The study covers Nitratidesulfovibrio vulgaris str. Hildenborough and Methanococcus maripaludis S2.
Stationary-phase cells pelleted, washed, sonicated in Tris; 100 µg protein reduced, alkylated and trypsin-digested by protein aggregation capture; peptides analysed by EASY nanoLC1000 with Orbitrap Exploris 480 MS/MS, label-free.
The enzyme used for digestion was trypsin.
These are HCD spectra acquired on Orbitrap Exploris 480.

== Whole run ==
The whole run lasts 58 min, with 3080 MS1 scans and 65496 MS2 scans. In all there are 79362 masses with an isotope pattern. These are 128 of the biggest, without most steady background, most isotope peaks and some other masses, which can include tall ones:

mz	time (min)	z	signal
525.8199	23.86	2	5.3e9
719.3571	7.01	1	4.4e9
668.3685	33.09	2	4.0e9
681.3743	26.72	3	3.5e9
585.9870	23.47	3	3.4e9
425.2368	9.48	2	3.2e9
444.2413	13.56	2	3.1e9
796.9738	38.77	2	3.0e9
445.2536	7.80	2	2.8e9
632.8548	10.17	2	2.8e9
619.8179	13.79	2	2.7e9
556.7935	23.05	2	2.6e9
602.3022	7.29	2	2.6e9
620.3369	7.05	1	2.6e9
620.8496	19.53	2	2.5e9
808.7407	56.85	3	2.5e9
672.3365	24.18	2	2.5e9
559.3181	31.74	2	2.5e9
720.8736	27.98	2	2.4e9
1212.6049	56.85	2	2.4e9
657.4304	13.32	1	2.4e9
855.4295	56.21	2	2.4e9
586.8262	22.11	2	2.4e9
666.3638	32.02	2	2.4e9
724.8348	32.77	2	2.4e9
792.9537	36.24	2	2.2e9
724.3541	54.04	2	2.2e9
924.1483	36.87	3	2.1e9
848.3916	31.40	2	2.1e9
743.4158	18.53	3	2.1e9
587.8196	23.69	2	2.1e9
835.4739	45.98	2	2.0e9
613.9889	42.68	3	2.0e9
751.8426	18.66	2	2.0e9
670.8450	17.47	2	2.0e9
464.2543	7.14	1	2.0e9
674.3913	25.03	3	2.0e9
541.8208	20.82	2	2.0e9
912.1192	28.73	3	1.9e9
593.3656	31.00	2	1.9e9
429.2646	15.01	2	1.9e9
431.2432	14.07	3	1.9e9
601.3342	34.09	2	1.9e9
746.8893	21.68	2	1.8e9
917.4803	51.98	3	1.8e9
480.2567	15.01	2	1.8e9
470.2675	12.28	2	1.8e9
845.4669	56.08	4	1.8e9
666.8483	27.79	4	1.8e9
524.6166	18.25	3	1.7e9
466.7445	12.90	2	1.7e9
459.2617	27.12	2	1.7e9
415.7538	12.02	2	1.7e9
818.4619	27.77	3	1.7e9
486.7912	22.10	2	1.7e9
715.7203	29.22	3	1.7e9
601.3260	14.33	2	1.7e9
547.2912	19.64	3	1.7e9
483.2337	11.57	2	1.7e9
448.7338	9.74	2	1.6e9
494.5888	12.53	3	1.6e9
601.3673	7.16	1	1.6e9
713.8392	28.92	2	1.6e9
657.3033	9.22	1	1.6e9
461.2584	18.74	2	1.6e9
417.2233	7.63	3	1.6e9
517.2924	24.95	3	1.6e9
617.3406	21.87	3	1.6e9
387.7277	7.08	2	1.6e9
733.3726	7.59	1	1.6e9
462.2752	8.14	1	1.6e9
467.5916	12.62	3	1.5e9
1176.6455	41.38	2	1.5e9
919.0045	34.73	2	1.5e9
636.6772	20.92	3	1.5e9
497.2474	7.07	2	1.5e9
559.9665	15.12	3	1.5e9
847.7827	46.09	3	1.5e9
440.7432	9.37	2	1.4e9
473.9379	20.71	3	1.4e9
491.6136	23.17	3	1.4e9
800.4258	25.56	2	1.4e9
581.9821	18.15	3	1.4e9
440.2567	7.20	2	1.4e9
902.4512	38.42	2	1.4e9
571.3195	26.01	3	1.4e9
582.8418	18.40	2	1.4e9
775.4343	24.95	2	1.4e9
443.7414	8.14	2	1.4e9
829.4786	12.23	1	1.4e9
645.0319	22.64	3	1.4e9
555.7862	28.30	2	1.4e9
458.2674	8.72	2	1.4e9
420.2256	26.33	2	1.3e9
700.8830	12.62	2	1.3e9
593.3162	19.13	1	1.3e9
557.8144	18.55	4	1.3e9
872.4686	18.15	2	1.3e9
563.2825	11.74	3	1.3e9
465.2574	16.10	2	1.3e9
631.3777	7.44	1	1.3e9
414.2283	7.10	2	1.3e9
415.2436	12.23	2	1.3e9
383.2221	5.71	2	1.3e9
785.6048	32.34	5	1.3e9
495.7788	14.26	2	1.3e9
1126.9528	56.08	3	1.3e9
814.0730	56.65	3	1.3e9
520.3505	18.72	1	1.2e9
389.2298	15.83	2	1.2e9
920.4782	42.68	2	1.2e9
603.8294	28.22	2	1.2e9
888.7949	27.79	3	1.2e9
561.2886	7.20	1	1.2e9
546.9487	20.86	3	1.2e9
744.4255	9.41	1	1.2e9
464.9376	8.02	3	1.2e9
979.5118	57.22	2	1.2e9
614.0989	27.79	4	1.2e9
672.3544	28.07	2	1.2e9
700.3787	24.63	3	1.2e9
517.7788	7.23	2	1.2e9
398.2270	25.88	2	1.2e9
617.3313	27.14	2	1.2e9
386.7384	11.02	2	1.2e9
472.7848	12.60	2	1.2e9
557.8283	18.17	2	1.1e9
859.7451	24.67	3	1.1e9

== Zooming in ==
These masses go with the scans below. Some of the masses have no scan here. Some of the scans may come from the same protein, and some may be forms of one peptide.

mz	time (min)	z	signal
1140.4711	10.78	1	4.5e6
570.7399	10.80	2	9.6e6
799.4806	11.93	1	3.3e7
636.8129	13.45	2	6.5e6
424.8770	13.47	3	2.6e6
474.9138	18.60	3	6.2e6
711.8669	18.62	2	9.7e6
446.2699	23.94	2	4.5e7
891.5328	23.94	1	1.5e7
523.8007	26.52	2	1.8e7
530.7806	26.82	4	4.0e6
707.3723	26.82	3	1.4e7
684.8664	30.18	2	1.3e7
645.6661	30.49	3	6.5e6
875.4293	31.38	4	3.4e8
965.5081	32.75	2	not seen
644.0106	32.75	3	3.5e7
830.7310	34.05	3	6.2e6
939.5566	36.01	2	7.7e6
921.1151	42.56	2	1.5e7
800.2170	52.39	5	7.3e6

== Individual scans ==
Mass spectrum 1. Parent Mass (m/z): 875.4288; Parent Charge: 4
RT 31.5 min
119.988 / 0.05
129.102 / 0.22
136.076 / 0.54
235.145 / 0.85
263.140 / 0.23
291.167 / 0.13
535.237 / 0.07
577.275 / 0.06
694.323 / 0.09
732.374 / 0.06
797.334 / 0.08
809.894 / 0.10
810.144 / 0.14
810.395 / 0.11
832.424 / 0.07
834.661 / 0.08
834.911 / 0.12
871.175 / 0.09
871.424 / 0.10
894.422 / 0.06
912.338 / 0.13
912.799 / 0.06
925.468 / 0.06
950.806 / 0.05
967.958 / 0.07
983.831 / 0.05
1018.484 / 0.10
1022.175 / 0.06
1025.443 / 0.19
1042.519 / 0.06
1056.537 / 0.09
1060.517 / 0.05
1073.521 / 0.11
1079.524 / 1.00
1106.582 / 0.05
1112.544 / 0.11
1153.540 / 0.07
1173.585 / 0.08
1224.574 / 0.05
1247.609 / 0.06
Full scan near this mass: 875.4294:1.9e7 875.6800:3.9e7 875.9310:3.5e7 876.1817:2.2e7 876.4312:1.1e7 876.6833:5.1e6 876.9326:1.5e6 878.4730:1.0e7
Assignment: unknown

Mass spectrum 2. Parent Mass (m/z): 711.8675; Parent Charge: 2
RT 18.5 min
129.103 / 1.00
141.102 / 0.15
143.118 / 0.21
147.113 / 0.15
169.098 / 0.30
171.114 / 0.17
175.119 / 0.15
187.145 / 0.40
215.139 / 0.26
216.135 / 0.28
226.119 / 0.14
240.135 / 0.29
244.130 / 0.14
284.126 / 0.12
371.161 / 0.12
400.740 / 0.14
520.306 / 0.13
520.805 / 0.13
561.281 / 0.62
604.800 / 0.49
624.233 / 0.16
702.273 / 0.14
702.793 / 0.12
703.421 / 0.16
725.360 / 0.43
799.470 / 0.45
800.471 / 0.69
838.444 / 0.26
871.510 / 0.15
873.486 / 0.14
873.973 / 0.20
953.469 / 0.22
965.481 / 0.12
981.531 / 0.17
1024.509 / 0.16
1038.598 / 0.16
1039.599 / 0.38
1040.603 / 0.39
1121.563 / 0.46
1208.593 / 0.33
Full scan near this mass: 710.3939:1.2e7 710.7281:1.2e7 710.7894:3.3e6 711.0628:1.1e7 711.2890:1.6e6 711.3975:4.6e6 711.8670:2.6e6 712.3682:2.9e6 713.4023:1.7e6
Assignment: TLSPADIGYSDRK (99%)
Source protein: dCTP deaminase, dUMP-forming (dcd, Q6LXC6)
Fragment ions:
129.103 / 1.00 y1-H2O
141.102 / 0.15 unknown
143.118 / 0.21 unknown
147.113 / 0.15 y1
169.098 / 0.30 unknown
171.114 / 0.17 unknown
175.119 / 0.15 unknown
187.145 / 0.40 a2
215.139 / 0.26 b2
216.135 / 0.28 unknown
226.119 / 0.14 unknown
240.135 / 0.29 unknown
244.130 / 0.14 unknown
284.126 / 0.12 int. PAD
371.161 / 0.12 unknown
400.740 / 0.14 unknown
520.306 / 0.13 unknown
520.805 / 0.13 unknown
561.281 / 0.62 y10²⁺
604.800 / 0.49 y11²⁺
624.233 / 0.16 unknown
702.273 / 0.14 unknown
702.793 / 0.12 unknown
703.421 / 0.16 unknown
725.360 / 0.43 y6
799.470 / 0.45 unknown
800.471 / 0.69 unknown
838.444 / 0.26 y7
871.510 / 0.15 unknown
873.486 / 0.14 unknown
873.973 / 0.20 unknown
953.469 / 0.22 y8
965.481 / 0.12 unknown
981.531 / 0.17 unknown
1024.509 / 0.16 y9
1038.598 / 0.16 unknown
1039.599 / 0.38 unknown
1040.603 / 0.39 unknown
1121.563 / 0.46 y10
1208.593 / 0.33 y11

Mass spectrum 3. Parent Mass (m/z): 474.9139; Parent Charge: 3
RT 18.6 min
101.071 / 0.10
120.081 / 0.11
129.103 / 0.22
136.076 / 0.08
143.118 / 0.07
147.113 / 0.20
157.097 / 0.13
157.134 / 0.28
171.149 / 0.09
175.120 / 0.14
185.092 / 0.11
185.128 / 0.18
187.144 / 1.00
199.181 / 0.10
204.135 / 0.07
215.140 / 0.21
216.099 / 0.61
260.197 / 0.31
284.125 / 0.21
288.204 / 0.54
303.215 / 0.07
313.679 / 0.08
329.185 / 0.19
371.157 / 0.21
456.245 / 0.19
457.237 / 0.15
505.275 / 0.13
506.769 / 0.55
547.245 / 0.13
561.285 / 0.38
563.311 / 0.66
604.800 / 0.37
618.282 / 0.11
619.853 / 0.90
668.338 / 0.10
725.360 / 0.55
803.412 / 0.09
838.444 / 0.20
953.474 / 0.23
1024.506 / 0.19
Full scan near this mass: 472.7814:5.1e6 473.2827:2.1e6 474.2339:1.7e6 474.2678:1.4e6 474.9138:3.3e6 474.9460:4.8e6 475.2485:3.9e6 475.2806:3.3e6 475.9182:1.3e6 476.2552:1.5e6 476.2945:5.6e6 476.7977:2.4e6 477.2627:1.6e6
Same neutral mass as scan 2, in a different charge state and at about the same time. Shared peaks include that scan's b2, y1, y6, y7, y8, y9, y10²⁺ and y11²⁺.
Assignment: TLSPADIGYSDRK (99%)
Source protein: dCTP deaminase, dUMP-forming (dcd, Q6LXC6)
Fragment ions:
101.071 / 0.10 unknown
120.081 / 0.11 unknown
129.103 / 0.22 y1-H2O
136.076 / 0.08 immonium Y
143.118 / 0.07 unknown
147.113 / 0.20 y1
157.097 / 0.13 unknown
157.134 / 0.28 unknown
171.149 / 0.09 unknown
175.120 / 0.14 unknown
185.092 / 0.11 unknown
185.128 / 0.18 unknown
187.144 / 1.00 a2
199.181 / 0.10 unknown
204.135 / 0.07 unknown
215.140 / 0.21 b2
216.099 / 0.61 unknown
260.197 / 0.31 unknown
284.125 / 0.21 int. PAD
288.204 / 0.54 unknown
303.215 / 0.07 y2
313.679 / 0.08 unknown
329.185 / 0.19 unknown
371.157 / 0.21 int. SPAD
456.245 / 0.19 unknown
457.237 / 0.15 unknown
505.275 / 0.13 y4
506.769 / 0.55 unknown
547.245 / 0.13 unknown
561.285 / 0.38 y10²⁺
563.311 / 0.66 unknown
604.800 / 0.37 y11²⁺
618.282 / 0.11 unknown
619.853 / 0.90 unknown
668.338 / 0.10 y5
725.360 / 0.55 y6
803.412 / 0.09 unknown
838.444 / 0.20 y7
953.474 / 0.23 y8
1024.506 / 0.19 y9

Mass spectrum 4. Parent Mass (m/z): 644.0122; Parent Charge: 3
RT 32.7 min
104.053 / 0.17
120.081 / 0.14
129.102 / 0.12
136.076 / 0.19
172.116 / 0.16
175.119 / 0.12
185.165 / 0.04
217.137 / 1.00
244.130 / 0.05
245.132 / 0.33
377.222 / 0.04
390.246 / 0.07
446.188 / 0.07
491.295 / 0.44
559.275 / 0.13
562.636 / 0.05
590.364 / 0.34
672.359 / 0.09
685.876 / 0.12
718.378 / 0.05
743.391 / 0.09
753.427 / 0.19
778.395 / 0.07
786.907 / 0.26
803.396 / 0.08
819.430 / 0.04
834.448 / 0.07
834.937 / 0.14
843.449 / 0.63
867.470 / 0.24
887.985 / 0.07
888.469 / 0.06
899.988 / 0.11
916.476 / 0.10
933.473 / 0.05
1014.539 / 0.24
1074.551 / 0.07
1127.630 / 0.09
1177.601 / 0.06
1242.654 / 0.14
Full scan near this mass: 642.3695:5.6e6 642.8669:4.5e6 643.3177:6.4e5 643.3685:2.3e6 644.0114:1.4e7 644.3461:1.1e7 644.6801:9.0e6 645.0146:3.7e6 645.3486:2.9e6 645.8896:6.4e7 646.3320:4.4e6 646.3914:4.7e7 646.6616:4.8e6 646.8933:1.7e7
Assignment: MILSDKDIFNYVTSKR (99%)
Source protein: dCTP deaminase, dUMP-forming (dcd, Q6LXC6)
Fragment ions:
104.053 / 0.17 immonium M
120.081 / 0.14 immonium F
129.102 / 0.12 unknown
136.076 / 0.19 immonium Y
172.116 / 0.16 unknown
175.119 / 0.12 y1
185.165 / 0.04 unknown
217.137 / 1.00 a2
244.130 / 0.05 int. DK
245.132 / 0.33 b2
377.222 / 0.04 unknown
390.246 / 0.07 y3
446.188 / 0.07 int. SDKD
491.295 / 0.44 y4
559.275 / 0.13 unknown
562.636 / 0.05 y14³⁺
590.364 / 0.34 y5
672.359 / 0.09 unknown
685.876 / 0.12 y11²⁺
718.378 / 0.05 unknown
743.391 / 0.09 y12²⁺
753.427 / 0.19 y6
778.395 / 0.07 y13-NH3²⁺
786.907 / 0.26 y13²⁺
803.396 / 0.08 b7
819.430 / 0.04 unknown
834.448 / 0.07 y14-H2O²⁺
834.937 / 0.14 y14-NH3²⁺
843.449 / 0.63 y14²⁺
867.470 / 0.24 y7
887.985 / 0.07 unknown
888.469 / 0.06 unknown
899.988 / 0.11 y15²⁺
916.476 / 0.10 b8
933.473 / 0.05 unknown
1014.539 / 0.24 y8
1074.551 / 0.07 unknown
1127.630 / 0.09 y9
1177.601 / 0.06 b10
1242.654 / 0.14 y10

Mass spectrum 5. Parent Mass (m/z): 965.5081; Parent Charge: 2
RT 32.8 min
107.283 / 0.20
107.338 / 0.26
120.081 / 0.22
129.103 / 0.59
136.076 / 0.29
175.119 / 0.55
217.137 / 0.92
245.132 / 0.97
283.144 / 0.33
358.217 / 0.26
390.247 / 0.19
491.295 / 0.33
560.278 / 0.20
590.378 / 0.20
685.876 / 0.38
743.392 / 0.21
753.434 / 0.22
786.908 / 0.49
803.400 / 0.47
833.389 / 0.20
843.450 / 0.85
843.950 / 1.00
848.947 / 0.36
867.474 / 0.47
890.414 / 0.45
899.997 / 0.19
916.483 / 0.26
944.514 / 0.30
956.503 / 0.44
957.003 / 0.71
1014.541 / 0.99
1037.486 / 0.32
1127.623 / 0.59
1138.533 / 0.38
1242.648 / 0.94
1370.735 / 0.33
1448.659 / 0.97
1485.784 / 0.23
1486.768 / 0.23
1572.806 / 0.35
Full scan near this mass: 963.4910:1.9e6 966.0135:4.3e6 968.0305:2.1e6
Same neutral mass as scan 4, at another charge and at about the same time. The peaks in common include that scan's y8, y9, y10, y11²⁺, y12²⁺, y13²⁺, y14²⁺ and y15²⁺.
Assignment: MILSDKDIFNYVTSKR (99%)
Source protein: dCTP deaminase, dUMP-forming (dcd, Q6LXC6)
Fragment ions:
107.283 / 0.20 unknown
107.338 / 0.26 unknown
120.081 / 0.22 immonium F
129.103 / 0.59 unknown
136.076 / 0.29 immonium Y
175.119 / 0.55 y1
217.137 / 0.92 a2
245.132 / 0.97 b2
283.144 / 0.33 unknown
358.217 / 0.26 b3
390.247 / 0.19 y3
491.295 / 0.33 y4
560.278 / 0.20 b5
590.378 / 0.20 unknown
685.876 / 0.38 y11²⁺
743.392 / 0.21 y12²⁺
753.434 / 0.22 y6
786.908 / 0.49 y13²⁺
803.400 / 0.47 b7
833.389 / 0.20 unknown
843.450 / 0.85 y14²⁺
843.950 / 1.00 y14²⁺ isotope
848.947 / 0.36 unknown
867.474 / 0.47 y7
890.414 / 0.45 unknown
899.997 / 0.19 y15²⁺
916.483 / 0.26 b8
944.514 / 0.30 unknown
956.503 / 0.44 precursor-H2O²⁺
957.003 / 0.71 precursor-NH3²⁺
1014.541 / 0.99 y8
1037.486 / 0.32 unknown
1127.623 / 0.59 y9
1138.533 / 0.38 unknown
1242.648 / 0.94 y10
1370.735 / 0.33 y11
1448.659 / 0.97 unknown
1485.784 / 0.23 y12
1486.768 / 0.23 unknown
1572.806 / 0.35 y13

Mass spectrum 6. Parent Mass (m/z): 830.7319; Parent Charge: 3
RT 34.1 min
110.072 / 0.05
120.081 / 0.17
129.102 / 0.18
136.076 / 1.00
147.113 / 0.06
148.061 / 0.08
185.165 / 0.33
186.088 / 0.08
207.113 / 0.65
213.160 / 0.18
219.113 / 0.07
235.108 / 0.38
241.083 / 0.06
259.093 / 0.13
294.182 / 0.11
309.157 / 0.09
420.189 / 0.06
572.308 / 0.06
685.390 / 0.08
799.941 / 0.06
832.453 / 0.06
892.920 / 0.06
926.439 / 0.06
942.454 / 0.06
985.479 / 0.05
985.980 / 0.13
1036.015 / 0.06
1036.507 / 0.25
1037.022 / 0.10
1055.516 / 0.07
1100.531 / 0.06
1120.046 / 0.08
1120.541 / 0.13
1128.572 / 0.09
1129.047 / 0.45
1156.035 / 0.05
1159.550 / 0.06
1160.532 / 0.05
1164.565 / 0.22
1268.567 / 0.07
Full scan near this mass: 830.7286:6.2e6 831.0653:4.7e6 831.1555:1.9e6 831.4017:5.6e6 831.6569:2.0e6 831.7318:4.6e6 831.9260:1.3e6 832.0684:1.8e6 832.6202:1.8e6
Assignment: YAGQTSVMASLIKKDFETNEEE (90%)
Source protein: dCTP deaminase, dUMP-forming (dcd, Q6LXC6)
Fragment ions:
110.072 / 0.05 unknown
120.081 / 0.17 immonium F
129.102 / 0.18 unknown
136.076 / 1.00 immonium Y
147.113 / 0.06 unknown
148.061 / 0.08 y1
185.165 / 0.33 unknown
186.088 / 0.08 int. GQ
207.113 / 0.65 a2
213.160 / 0.18 unknown
219.113 / 0.07 unknown
235.108 / 0.38 b2
241.083 / 0.06 unknown
259.093 / 0.13 y2-H2O
294.182 / 0.11 unknown
309.157 / 0.09 unknown
420.189 / 0.06 b4
572.308 / 0.06 unknown
685.390 / 0.08 unknown
799.941 / 0.06 unknown
832.453 / 0.06 unknown
892.920 / 0.06 unknown
926.439 / 0.06 unknown
942.454 / 0.06 unknown
985.479 / 0.05 y17²⁺
985.980 / 0.13 unknown
1036.015 / 0.06 unknown
1036.507 / 0.25 unknown
1037.022 / 0.10 unknown
1055.516 / 0.07 unknown
1100.531 / 0.06 unknown
1120.046 / 0.08 unknown
1120.541 / 0.13 unknown
1128.572 / 0.09 unknown
1129.047 / 0.45 unknown
1156.035 / 0.05 unknown
1159.550 / 0.06 unknown
1160.532 / 0.05 unknown
1164.565 / 0.22 unknown
1268.567 / 0.07 y10

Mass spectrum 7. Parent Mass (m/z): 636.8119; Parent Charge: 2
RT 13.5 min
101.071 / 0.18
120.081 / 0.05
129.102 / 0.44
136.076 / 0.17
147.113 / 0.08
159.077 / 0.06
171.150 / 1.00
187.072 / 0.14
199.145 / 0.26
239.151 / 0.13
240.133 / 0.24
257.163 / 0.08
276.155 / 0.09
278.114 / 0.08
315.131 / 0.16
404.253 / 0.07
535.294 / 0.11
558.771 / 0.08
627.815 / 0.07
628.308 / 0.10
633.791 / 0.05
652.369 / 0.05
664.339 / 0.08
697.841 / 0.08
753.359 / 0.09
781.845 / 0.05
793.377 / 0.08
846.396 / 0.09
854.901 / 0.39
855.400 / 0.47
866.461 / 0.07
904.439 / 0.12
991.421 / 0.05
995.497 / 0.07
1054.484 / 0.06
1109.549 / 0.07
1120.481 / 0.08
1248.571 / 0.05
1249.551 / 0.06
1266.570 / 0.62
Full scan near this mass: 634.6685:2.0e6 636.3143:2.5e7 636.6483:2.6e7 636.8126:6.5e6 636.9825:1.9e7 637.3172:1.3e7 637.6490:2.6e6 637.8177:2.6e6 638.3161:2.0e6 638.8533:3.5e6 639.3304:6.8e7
Assignment: YNEDVYDVKK (90%)
Source protein: dCTP deaminase, dUMP-forming (dcd, Q6LXC6)
Fragment ions:
101.071 / 0.18 unknown
120.081 / 0.05 unknown
129.102 / 0.44 y1-H2O
136.076 / 0.17 immonium Y
147.113 / 0.08 y1
159.077 / 0.06 unknown
171.150 / 1.00 unknown
187.072 / 0.14 unknown
199.145 / 0.26 unknown
239.151 / 0.13 unknown
240.133 / 0.24 unknown
257.163 / 0.08 unknown
276.155 / 0.09 unknown
278.114 / 0.08 b2
315.131 / 0.16 unknown
404.253 / 0.07 unknown
535.294 / 0.11 unknown
558.771 / 0.08 unknown
627.815 / 0.07 unknown
628.308 / 0.10 unknown
633.791 / 0.05 unknown
652.369 / 0.05 y5
664.339 / 0.08 unknown
697.841 / 0.08 unknown
753.359 / 0.09 unknown
781.845 / 0.05 unknown
793.377 / 0.08 unknown
846.396 / 0.09 unknown
854.901 / 0.39 unknown
855.400 / 0.47 unknown
866.461 / 0.07 y7
904.439 / 0.12 unknown
991.421 / 0.05 unknown
995.497 / 0.07 unknown
1054.484 / 0.06 unknown
1109.549 / 0.07 y9
1120.481 / 0.08 unknown
1248.571 / 0.05 unknown
1249.551 / 0.06 unknown
1266.570 / 0.62 unknown
Likely interfering peptide: VVGEQKPDNFEEMKEK, charge 3, m/z 636.32; its peaks: b2 199.145, y2 276.155, y3 404.253, y4 535.294, y5 664.339, y6 793.377, y8 1054.484, y10 1266.570

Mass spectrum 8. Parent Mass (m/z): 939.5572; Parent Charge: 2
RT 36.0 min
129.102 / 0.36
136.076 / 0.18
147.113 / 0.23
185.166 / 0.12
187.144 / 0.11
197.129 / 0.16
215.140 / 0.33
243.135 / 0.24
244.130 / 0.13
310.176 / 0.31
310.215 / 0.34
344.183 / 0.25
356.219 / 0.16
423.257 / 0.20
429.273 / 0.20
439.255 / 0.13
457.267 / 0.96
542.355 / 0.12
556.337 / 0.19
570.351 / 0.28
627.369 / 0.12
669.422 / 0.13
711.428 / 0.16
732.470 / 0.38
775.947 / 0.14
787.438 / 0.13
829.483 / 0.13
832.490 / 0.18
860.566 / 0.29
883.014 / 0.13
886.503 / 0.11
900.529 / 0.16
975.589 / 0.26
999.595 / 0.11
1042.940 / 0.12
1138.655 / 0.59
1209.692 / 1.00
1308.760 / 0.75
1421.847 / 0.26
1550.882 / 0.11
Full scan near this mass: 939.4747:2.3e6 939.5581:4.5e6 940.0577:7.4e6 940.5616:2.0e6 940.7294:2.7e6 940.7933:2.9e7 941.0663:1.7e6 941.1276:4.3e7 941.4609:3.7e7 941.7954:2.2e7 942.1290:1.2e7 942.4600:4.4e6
Assignment: ITLEIVAYDKPVILYK (99%)
Source protein: dCTP deaminase, dUMP-forming (dcd, Q6LXC6)
Fragment ions:
129.102 / 0.36 y1-H2O
136.076 / 0.18 immonium Y
147.113 / 0.23 y1
185.166 / 0.12 unknown
187.144 / 0.11 a2
197.129 / 0.16 b2-H2O
215.140 / 0.33 b2
243.135 / 0.24 int. LE
244.130 / 0.13 int. DK
310.176 / 0.31 y2
310.215 / 0.34 b3-H2O
344.183 / 0.25 int. TLE
356.219 / 0.16 int. LEI
423.257 / 0.20 y3
429.273 / 0.20 a4
439.255 / 0.13 b4-H2O
457.267 / 0.96 b4
542.355 / 0.12 a5
556.337 / 0.19 unknown
570.351 / 0.28 b5
627.369 / 0.12 unknown
669.422 / 0.13 b6
711.428 / 0.16 y12²⁺
732.470 / 0.38 y6
775.947 / 0.14 y13²⁺
787.438 / 0.13 unknown
829.483 / 0.13 unknown
832.490 / 0.18 y14²⁺
860.566 / 0.29 y7
883.014 / 0.13 y15²⁺
886.503 / 0.11 unknown
900.529 / 0.16 unknown
975.589 / 0.26 y8
999.595 / 0.11 unknown
1042.940 / 0.12 unknown
1138.655 / 0.59 y9
1209.692 / 1.00 y10
1308.760 / 0.75 y11
1421.847 / 0.26 y12
1550.882 / 0.11 y13

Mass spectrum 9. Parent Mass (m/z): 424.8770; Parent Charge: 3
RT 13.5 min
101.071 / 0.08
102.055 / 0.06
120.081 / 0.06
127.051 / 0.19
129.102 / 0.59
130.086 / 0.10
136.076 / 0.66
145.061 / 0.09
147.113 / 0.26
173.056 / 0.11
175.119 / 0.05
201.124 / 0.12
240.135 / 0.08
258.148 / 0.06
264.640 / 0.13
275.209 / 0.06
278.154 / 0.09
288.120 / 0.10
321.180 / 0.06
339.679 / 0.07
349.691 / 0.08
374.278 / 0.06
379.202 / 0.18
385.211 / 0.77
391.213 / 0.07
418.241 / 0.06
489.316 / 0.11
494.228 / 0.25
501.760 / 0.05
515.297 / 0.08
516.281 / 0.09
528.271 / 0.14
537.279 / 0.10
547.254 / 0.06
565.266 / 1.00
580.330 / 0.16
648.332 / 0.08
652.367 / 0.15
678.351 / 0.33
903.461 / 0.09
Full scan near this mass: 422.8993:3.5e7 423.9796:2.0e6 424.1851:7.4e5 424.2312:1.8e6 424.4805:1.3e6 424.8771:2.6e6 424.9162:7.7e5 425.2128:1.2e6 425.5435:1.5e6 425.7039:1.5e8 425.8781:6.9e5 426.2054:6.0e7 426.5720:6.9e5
Assignment: YNEDVYDVKK (90%)
Source protein: dCTP deaminase, dUMP-forming (dcd, Q6LXC6)
Fragment ions:
101.071 / 0.08 unknown
102.055 / 0.06 immonium E
120.081 / 0.06 unknown
127.051 / 0.19 unknown
129.102 / 0.59 y1-H2O
130.086 / 0.10 y1-NH3
136.076 / 0.66 immonium Y
145.061 / 0.09 unknown
147.113 / 0.26 y1
173.056 / 0.11 unknown
175.119 / 0.05 unknown
201.124 / 0.12 unknown
240.135 / 0.08 unknown
258.148 / 0.06 unknown
264.640 / 0.13 unknown
275.209 / 0.06 y2
278.154 / 0.09 unknown
288.120 / 0.10 unknown
321.180 / 0.06 unknown
339.679 / 0.07 unknown
349.691 / 0.08 unknown
374.278 / 0.06 y3
379.202 / 0.18 unknown
385.211 / 0.77 unknown
391.213 / 0.07 unknown
418.241 / 0.06 unknown
489.316 / 0.11 unknown
494.228 / 0.25 unknown
501.760 / 0.05 unknown
515.297 / 0.08 unknown
516.281 / 0.09 unknown
528.271 / 0.14 unknown
537.279 / 0.10 unknown
547.254 / 0.06 unknown
565.266 / 1.00 unknown
580.330 / 0.16 unknown
648.332 / 0.08 unknown
652.367 / 0.15 y5
678.351 / 0.33 unknown
903.461 / 0.09 unknown
Likely interfering peptide: GDIADTMK, charge 2, m/z 425.70; its peaks: b2 173.056, y2 278.154, y3 379.202, y4 494.228, y5 565.266, y6 678.351

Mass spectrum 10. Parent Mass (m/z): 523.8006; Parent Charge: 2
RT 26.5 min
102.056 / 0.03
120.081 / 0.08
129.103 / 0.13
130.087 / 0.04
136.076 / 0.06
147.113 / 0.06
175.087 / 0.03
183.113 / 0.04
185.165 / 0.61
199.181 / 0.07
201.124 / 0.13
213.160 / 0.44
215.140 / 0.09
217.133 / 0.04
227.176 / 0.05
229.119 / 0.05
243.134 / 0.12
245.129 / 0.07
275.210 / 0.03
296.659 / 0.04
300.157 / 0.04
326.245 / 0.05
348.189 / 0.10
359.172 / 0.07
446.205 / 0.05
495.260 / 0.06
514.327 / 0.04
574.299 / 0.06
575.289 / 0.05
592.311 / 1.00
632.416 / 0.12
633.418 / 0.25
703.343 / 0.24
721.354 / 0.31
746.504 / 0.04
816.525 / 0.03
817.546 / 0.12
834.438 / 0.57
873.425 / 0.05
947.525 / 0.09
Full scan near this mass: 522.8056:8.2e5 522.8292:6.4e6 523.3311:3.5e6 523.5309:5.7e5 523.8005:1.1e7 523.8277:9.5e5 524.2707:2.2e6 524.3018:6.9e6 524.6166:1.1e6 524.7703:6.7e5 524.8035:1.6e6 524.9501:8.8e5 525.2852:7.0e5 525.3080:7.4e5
Assignment: VLIEPFNSK (99%)
Source protein: dCTP deaminase, dUMP-forming (dcd, Q6LXC6)
Fragment ions:
102.056 / 0.03 immonium E
120.081 / 0.08 immonium F
129.103 / 0.13 y1-H2O
130.087 / 0.04 y1-NH3
136.076 / 0.06 unknown
147.113 / 0.06 y1
175.087 / 0.03 unknown
183.113 / 0.04 unknown
185.165 / 0.61 a2
199.181 / 0.07 int. LI-CO
201.124 / 0.13 unknown
213.160 / 0.44 b2
215.140 / 0.09 int. IE-CO
217.133 / 0.04 int. PF-CO
227.176 / 0.05 int. LI
229.119 / 0.05 unknown
243.134 / 0.12 int. IE
245.129 / 0.07 int. PF
275.210 / 0.03 unknown
296.659 / 0.04 y5²⁺
300.157 / 0.04 unknown
326.245 / 0.05 b3
348.189 / 0.10 y3
359.172 / 0.07 int. PFN
446.205 / 0.05 int. PFNS
495.260 / 0.06 y4
514.327 / 0.04 unknown
574.299 / 0.06 y5-H2O
575.289 / 0.05 y5-NH3
592.311 / 1.00 y5
632.416 / 0.12 unknown
633.418 / 0.25 unknown
703.343 / 0.24 y6-H2O
721.354 / 0.31 y6
746.504 / 0.04 unknown
816.525 / 0.03 unknown
817.546 / 0.12 unknown
834.438 / 0.57 y7
873.425 / 0.05 unknown
947.525 / 0.09 y8

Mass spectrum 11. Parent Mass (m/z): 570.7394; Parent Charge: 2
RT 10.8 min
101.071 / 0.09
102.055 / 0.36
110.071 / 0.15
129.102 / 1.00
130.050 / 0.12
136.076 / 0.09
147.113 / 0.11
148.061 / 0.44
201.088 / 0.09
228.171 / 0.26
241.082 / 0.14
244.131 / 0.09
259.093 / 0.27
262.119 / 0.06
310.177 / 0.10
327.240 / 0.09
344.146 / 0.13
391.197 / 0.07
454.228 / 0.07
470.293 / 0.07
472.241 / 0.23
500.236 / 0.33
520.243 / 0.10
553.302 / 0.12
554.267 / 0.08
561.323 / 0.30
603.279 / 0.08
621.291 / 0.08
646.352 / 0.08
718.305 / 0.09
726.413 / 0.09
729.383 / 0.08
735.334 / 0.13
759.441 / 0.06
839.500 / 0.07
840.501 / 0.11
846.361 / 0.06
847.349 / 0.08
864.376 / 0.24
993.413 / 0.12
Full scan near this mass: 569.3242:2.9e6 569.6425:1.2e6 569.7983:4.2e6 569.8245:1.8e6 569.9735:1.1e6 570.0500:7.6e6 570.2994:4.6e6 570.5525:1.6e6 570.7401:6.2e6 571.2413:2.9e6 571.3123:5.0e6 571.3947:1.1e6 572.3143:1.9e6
Assignment: KDFETNEEE (99%)
Source protein: dCTP deaminase, dUMP-forming (dcd, Q6LXC6)
Fragment ions:
101.071 / 0.09 unknown
102.055 / 0.36 immonium E
110.071 / 0.15 unknown
129.102 / 1.00 unknown
130.050 / 0.12 y1-H2O
136.076 / 0.09 unknown
147.113 / 0.11 unknown
148.061 / 0.44 y1
201.088 / 0.09 unknown
228.171 / 0.26 unknown
241.082 / 0.14 unknown
244.131 / 0.09 b2
259.093 / 0.27 y2-H2O
262.119 / 0.06 unknown
310.177 / 0.10 unknown
327.240 / 0.09 unknown
344.146 / 0.13 unknown
391.197 / 0.07 b3
454.228 / 0.07 unknown
470.293 / 0.07 unknown
472.241 / 0.23 unknown
500.236 / 0.33 unknown
520.243 / 0.10 b4
553.302 / 0.12 unknown
554.267 / 0.08 unknown
561.323 / 0.30 unknown
603.279 / 0.08 b5-H2O
621.291 / 0.08 b5
646.352 / 0.08 unknown
718.305 / 0.09 b6-NH3
726.413 / 0.09 unknown
729.383 / 0.08 unknown
735.334 / 0.13 b6
759.441 / 0.06 unknown
839.500 / 0.07 unknown
840.501 / 0.11 unknown
846.361 / 0.06 b7-H2O
847.349 / 0.08 b7-NH3
864.376 / 0.24 b7
993.413 / 0.12 b8

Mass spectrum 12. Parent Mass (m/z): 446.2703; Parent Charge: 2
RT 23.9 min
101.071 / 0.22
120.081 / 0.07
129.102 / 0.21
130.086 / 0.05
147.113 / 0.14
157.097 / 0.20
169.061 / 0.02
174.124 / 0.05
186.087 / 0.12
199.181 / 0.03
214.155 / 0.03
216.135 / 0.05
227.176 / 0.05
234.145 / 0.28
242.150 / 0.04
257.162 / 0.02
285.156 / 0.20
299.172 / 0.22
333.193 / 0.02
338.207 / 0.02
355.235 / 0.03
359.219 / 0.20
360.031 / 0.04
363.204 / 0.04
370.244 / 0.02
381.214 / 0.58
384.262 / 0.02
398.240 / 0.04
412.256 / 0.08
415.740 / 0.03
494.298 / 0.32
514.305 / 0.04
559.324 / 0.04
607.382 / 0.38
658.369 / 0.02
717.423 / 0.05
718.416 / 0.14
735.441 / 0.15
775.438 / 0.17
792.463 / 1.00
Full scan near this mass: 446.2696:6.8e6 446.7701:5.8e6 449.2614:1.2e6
Assignment: VGQLIFSK (99%)
Source protein: dCTP deaminase, dUMP-forming (dcd, Q6LXC6)
Fragment ions:
101.071 / 0.22 immonium Q
120.081 / 0.07 immonium F
129.102 / 0.21 a2
130.086 / 0.05 y1-NH3
147.113 / 0.14 y1
157.097 / 0.20 b2
169.061 / 0.02 unknown
174.124 / 0.05 unknown
186.087 / 0.12 int. GQ
199.181 / 0.03 int. LI-CO
214.155 / 0.03 int. QL-CO
216.135 / 0.05 y2-H2O
227.176 / 0.05 int. LI
234.145 / 0.28 y2
242.150 / 0.04 int. QL
257.162 / 0.02 a3
285.156 / 0.20 b3
299.172 / 0.22 int. GQL
333.193 / 0.02 unknown
338.207 / 0.02 unknown
355.235 / 0.03 int. QLI
359.219 / 0.20 y6-H2O²⁺
360.031 / 0.04 unknown
363.204 / 0.04 y3-H2O
370.244 / 0.02 a4
381.214 / 0.58 y3
384.262 / 0.02 unknown
398.240 / 0.04 b4
412.256 / 0.08 int. GQLI
415.740 / 0.03 unknown
494.298 / 0.32 y4
514.305 / 0.04 unknown
559.324 / 0.04 unknown
607.382 / 0.38 y5
658.369 / 0.02 unknown
717.423 / 0.05 unknown
718.416 / 0.14 y6-NH3
735.441 / 0.15 y6
775.438 / 0.17 y7-NH3
792.463 / 1.00 y7

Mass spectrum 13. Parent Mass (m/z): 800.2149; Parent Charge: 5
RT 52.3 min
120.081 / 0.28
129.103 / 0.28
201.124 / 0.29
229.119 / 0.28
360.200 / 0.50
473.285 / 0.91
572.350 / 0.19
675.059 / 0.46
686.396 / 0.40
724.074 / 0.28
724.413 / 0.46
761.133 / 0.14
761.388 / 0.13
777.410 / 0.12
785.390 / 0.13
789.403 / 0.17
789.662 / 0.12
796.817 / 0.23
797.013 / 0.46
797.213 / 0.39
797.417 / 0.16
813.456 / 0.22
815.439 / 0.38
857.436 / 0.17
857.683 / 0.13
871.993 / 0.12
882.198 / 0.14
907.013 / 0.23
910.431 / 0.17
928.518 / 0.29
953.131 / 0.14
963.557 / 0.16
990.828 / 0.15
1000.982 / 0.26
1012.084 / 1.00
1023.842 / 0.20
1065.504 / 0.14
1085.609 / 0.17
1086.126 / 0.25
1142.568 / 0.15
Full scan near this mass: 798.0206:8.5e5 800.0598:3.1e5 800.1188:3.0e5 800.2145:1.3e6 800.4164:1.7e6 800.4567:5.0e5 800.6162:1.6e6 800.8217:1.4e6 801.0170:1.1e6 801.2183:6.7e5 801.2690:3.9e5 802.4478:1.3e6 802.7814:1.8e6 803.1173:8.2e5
Assignment: no peptide assigned

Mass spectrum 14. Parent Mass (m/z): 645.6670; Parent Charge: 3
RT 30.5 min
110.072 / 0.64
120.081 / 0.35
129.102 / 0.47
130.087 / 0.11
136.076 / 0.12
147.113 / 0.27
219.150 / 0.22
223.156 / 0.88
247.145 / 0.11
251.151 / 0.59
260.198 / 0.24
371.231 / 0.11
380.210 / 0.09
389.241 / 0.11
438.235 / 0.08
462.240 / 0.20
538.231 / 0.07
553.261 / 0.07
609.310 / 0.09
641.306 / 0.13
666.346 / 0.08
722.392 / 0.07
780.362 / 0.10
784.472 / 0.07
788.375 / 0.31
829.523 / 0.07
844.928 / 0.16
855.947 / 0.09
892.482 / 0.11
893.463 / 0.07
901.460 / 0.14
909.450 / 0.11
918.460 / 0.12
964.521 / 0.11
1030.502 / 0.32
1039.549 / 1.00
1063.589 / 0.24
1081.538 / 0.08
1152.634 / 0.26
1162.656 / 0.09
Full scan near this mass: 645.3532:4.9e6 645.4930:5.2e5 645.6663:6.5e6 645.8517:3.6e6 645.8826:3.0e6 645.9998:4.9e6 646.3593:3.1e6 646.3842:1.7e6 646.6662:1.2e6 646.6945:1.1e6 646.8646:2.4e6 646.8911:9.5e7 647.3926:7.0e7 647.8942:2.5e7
Assignment: VFLQTHQTAGWIDSGFK (99%)
Source protein: dCTP deaminase, dUMP-forming (dcd, Q6LXC6)
Fragment ions:
110.072 / 0.64 immonium H
120.081 / 0.35 immonium F
129.102 / 0.47 y1-H2O
130.087 / 0.11 y1-NH3
136.076 / 0.12 unknown
147.113 / 0.27 y1
219.150 / 0.22 a2
223.156 / 0.88 unknown
247.145 / 0.11 b2
251.151 / 0.59 unknown
260.198 / 0.24 unknown
371.231 / 0.11 unknown
380.210 / 0.09 unknown
389.241 / 0.11 unknown
438.235 / 0.08 y4
462.240 / 0.20 unknown
538.231 / 0.07 unknown
553.261 / 0.07 y5
609.310 / 0.09 unknown
641.306 / 0.13 unknown
666.346 / 0.08 y6
722.392 / 0.07 unknown
780.362 / 0.10 unknown
784.472 / 0.07 unknown
788.375 / 0.31 y14²⁺
829.523 / 0.07 unknown
844.928 / 0.16 y15²⁺
855.947 / 0.09 unknown
892.482 / 0.11 unknown
893.463 / 0.07 unknown
901.460 / 0.14 unknown
909.450 / 0.11 y8
918.460 / 0.12 y16²⁺
964.521 / 0.11 unknown
1030.502 / 0.32 unknown
1039.549 / 1.00 unknown
1063.589 / 0.24 unknown
1081.538 / 0.08 y10
1152.634 / 0.26 unknown
1162.656 / 0.09 unknown
Likely interfering peptide: HIFENFIEIK, charge 2, m/z 645.35; its peaks: b2 251.151, y2 260.198, y3 389.241, b5 641.306, y7 892.482, b7 901.460, b8 1030.502, y8 1039.549, y9 1152.634

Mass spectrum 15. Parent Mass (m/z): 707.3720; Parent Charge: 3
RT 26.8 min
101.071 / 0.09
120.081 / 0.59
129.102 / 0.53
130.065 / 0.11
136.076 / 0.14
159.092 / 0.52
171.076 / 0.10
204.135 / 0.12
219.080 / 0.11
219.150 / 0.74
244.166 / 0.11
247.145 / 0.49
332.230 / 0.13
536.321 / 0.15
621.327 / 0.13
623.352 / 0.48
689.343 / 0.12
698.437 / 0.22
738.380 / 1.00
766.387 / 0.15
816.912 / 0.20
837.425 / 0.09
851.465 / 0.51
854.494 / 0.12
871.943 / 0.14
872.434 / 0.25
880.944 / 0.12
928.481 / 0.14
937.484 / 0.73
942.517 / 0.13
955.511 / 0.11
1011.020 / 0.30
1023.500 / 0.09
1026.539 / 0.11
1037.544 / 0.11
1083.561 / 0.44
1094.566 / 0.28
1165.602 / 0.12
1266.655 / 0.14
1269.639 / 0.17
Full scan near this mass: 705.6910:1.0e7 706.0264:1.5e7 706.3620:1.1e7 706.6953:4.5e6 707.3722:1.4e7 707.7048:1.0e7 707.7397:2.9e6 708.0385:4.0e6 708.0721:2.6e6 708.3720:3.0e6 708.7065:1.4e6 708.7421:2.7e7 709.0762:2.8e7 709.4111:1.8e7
Against scan 14, this peptide measures about 185.11 Da heavier. The peaks in common include scan 14's b2. Moved by the same mass: that scan's y1 to 332.230 (y3 here), y4 to 623.352 (y6 here), y5 to 738.380 (y7 here), y6 to 851.465 (y8 here), y8 to 1094.566 (y10 here).
Assignment: VFLQTHQTAGWIDSGFKGK (99%)
Source protein: dCTP deaminase, dUMP-forming (dcd, Q6LXC6)
Fragment ions:
101.071 / 0.09 immonium Q
120.081 / 0.59 immonium F
129.102 / 0.53 y1-H2O
130.065 / 0.11 unknown
136.076 / 0.14 unknown
159.092 / 0.52 immonium W
171.076 / 0.10 unknown
204.135 / 0.12 y2
219.080 / 0.11 unknown
219.150 / 0.74 a2
244.166 / 0.11 unknown
247.145 / 0.49 b2
332.230 / 0.13 y3
536.321 / 0.15 y5
621.327 / 0.13 unknown
623.352 / 0.48 y6
689.343 / 0.12 y13-NH3²⁺
698.437 / 0.22 unknown
738.380 / 1.00 y7
766.387 / 0.15 y14²⁺
816.912 / 0.20 y15²⁺
837.425 / 0.09 b7-NH3
851.465 / 0.51 y8
854.494 / 0.12 unknown
871.943 / 0.14 y16-H2O²⁺
872.434 / 0.25 y16-NH3²⁺
880.944 / 0.12 y16²⁺
928.481 / 0.14 y17-H2O²⁺
937.484 / 0.73 y17²⁺
942.517 / 0.13 unknown
955.511 / 0.11 b8
1011.020 / 0.30 y18²⁺
1023.500 / 0.09 unknown
1026.539 / 0.11 b9
1037.544 / 0.11 y9
1083.561 / 0.44 b10
1094.566 / 0.28 y10
1165.602 / 0.12 y11
1266.655 / 0.14 y12
1269.639 / 0.17 b11

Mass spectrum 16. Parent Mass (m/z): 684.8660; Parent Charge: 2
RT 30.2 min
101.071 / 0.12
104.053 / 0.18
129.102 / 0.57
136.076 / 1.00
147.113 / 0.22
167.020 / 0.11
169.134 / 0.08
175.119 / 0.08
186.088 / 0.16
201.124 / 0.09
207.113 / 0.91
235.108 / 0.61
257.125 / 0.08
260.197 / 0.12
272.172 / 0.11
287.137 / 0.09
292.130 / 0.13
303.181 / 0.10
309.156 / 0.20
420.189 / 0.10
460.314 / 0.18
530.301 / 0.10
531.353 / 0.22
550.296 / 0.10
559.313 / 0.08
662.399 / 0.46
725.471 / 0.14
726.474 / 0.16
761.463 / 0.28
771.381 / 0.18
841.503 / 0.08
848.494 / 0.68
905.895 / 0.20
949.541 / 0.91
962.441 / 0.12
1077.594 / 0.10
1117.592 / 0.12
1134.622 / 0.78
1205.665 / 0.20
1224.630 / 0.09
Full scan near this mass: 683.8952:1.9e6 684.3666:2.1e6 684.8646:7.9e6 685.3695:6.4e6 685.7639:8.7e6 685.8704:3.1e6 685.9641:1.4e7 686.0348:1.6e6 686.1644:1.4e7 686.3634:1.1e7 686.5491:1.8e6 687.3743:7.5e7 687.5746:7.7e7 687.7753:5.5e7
Compared with scan 6, the neutral mass is about 1121.46 Da lighter. Recurring here: scan 6's b2 and b4. Moved by the same mass: scan 6's y10 to 147.113 (y1 here).
Assignment: YAGQTSVMASLIK (99%)
Source protein: dCTP deaminase, dUMP-forming (dcd, Q6LXC6)
Fragment ions:
101.071 / 0.12 immonium Q
104.053 / 0.18 immonium M
129.102 / 0.57 y1-H2O
136.076 / 1.00 immonium Y
147.113 / 0.22 y1
167.020 / 0.11 unknown
169.134 / 0.08 unknown
175.119 / 0.08 unknown
186.088 / 0.16 int. GQ
201.124 / 0.09 int. SL
207.113 / 0.91 a2
235.108 / 0.61 b2
257.125 / 0.08 int. AGQ
260.197 / 0.12 y2
272.172 / 0.11 unknown
287.137 / 0.09 int. GQT
292.130 / 0.13 b3
303.181 / 0.10 unknown
309.156 / 0.20 unknown
420.189 / 0.10 b4
460.314 / 0.18 y4
530.301 / 0.10 y10-H2O²⁺
531.353 / 0.22 y5
550.296 / 0.10 unknown
559.313 / 0.08 unknown
662.399 / 0.46 y6
725.471 / 0.14 unknown
726.474 / 0.16 unknown
761.463 / 0.28 y7
771.381 / 0.18 unknown
841.503 / 0.08 unknown
848.494 / 0.68 y8
905.895 / 0.20 unknown
949.541 / 0.91 y9
962.441 / 0.12 unknown
1077.594 / 0.10 y10
1117.592 / 0.12 y11-NH3
1134.622 / 0.78 y11
1205.665 / 0.20 y12
1224.630 / 0.09 unknown

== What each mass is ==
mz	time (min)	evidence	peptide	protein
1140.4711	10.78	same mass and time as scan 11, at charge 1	KDFETNEEE	dcd
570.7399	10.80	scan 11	KDFETNEEE	dcd
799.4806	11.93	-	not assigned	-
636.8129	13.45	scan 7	YNEDVYDVKK	dcd
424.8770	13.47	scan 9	YNEDVYDVKK	dcd
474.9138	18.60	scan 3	TLSPADIGYSDRK	dcd
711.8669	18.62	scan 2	TLSPADIGYSDRK	dcd
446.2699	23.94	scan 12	VGQLIFSK	dcd
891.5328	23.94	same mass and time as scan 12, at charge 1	VGQLIFSK	dcd
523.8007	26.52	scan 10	VLIEPFNSK	dcd
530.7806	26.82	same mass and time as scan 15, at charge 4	VFLQTHQTAGWIDSGFKGK	dcd
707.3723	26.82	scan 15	VFLQTHQTAGWIDSGFKGK	dcd
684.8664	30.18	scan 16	YAGQTSVMASLIK	dcd
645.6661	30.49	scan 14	VFLQTHQTAGWIDSGFK	dcd
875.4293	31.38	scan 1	not assigned	-
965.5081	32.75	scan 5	MILSDKDIFNYVTSKR	dcd
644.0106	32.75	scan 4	MILSDKDIFNYVTSKR	dcd
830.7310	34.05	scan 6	YAGQTSVMASLIKKDFETNEEE	dcd
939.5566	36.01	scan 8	ITLEIVAYDKPVILYK	dcd
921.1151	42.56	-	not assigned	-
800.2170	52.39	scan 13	not assigned	-

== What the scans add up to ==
- Scans 2, 3, 4, 5, 6, 7, 8, 9, 10, 11, 12, 14, 15 and 16: 11 peptides of dCTP deaminase, dUMP-forming (dcd, Q6LXC6). These scans cover residues 1-25, 43-52, 123-157, 161-181 and 185-206 of its 206 residues.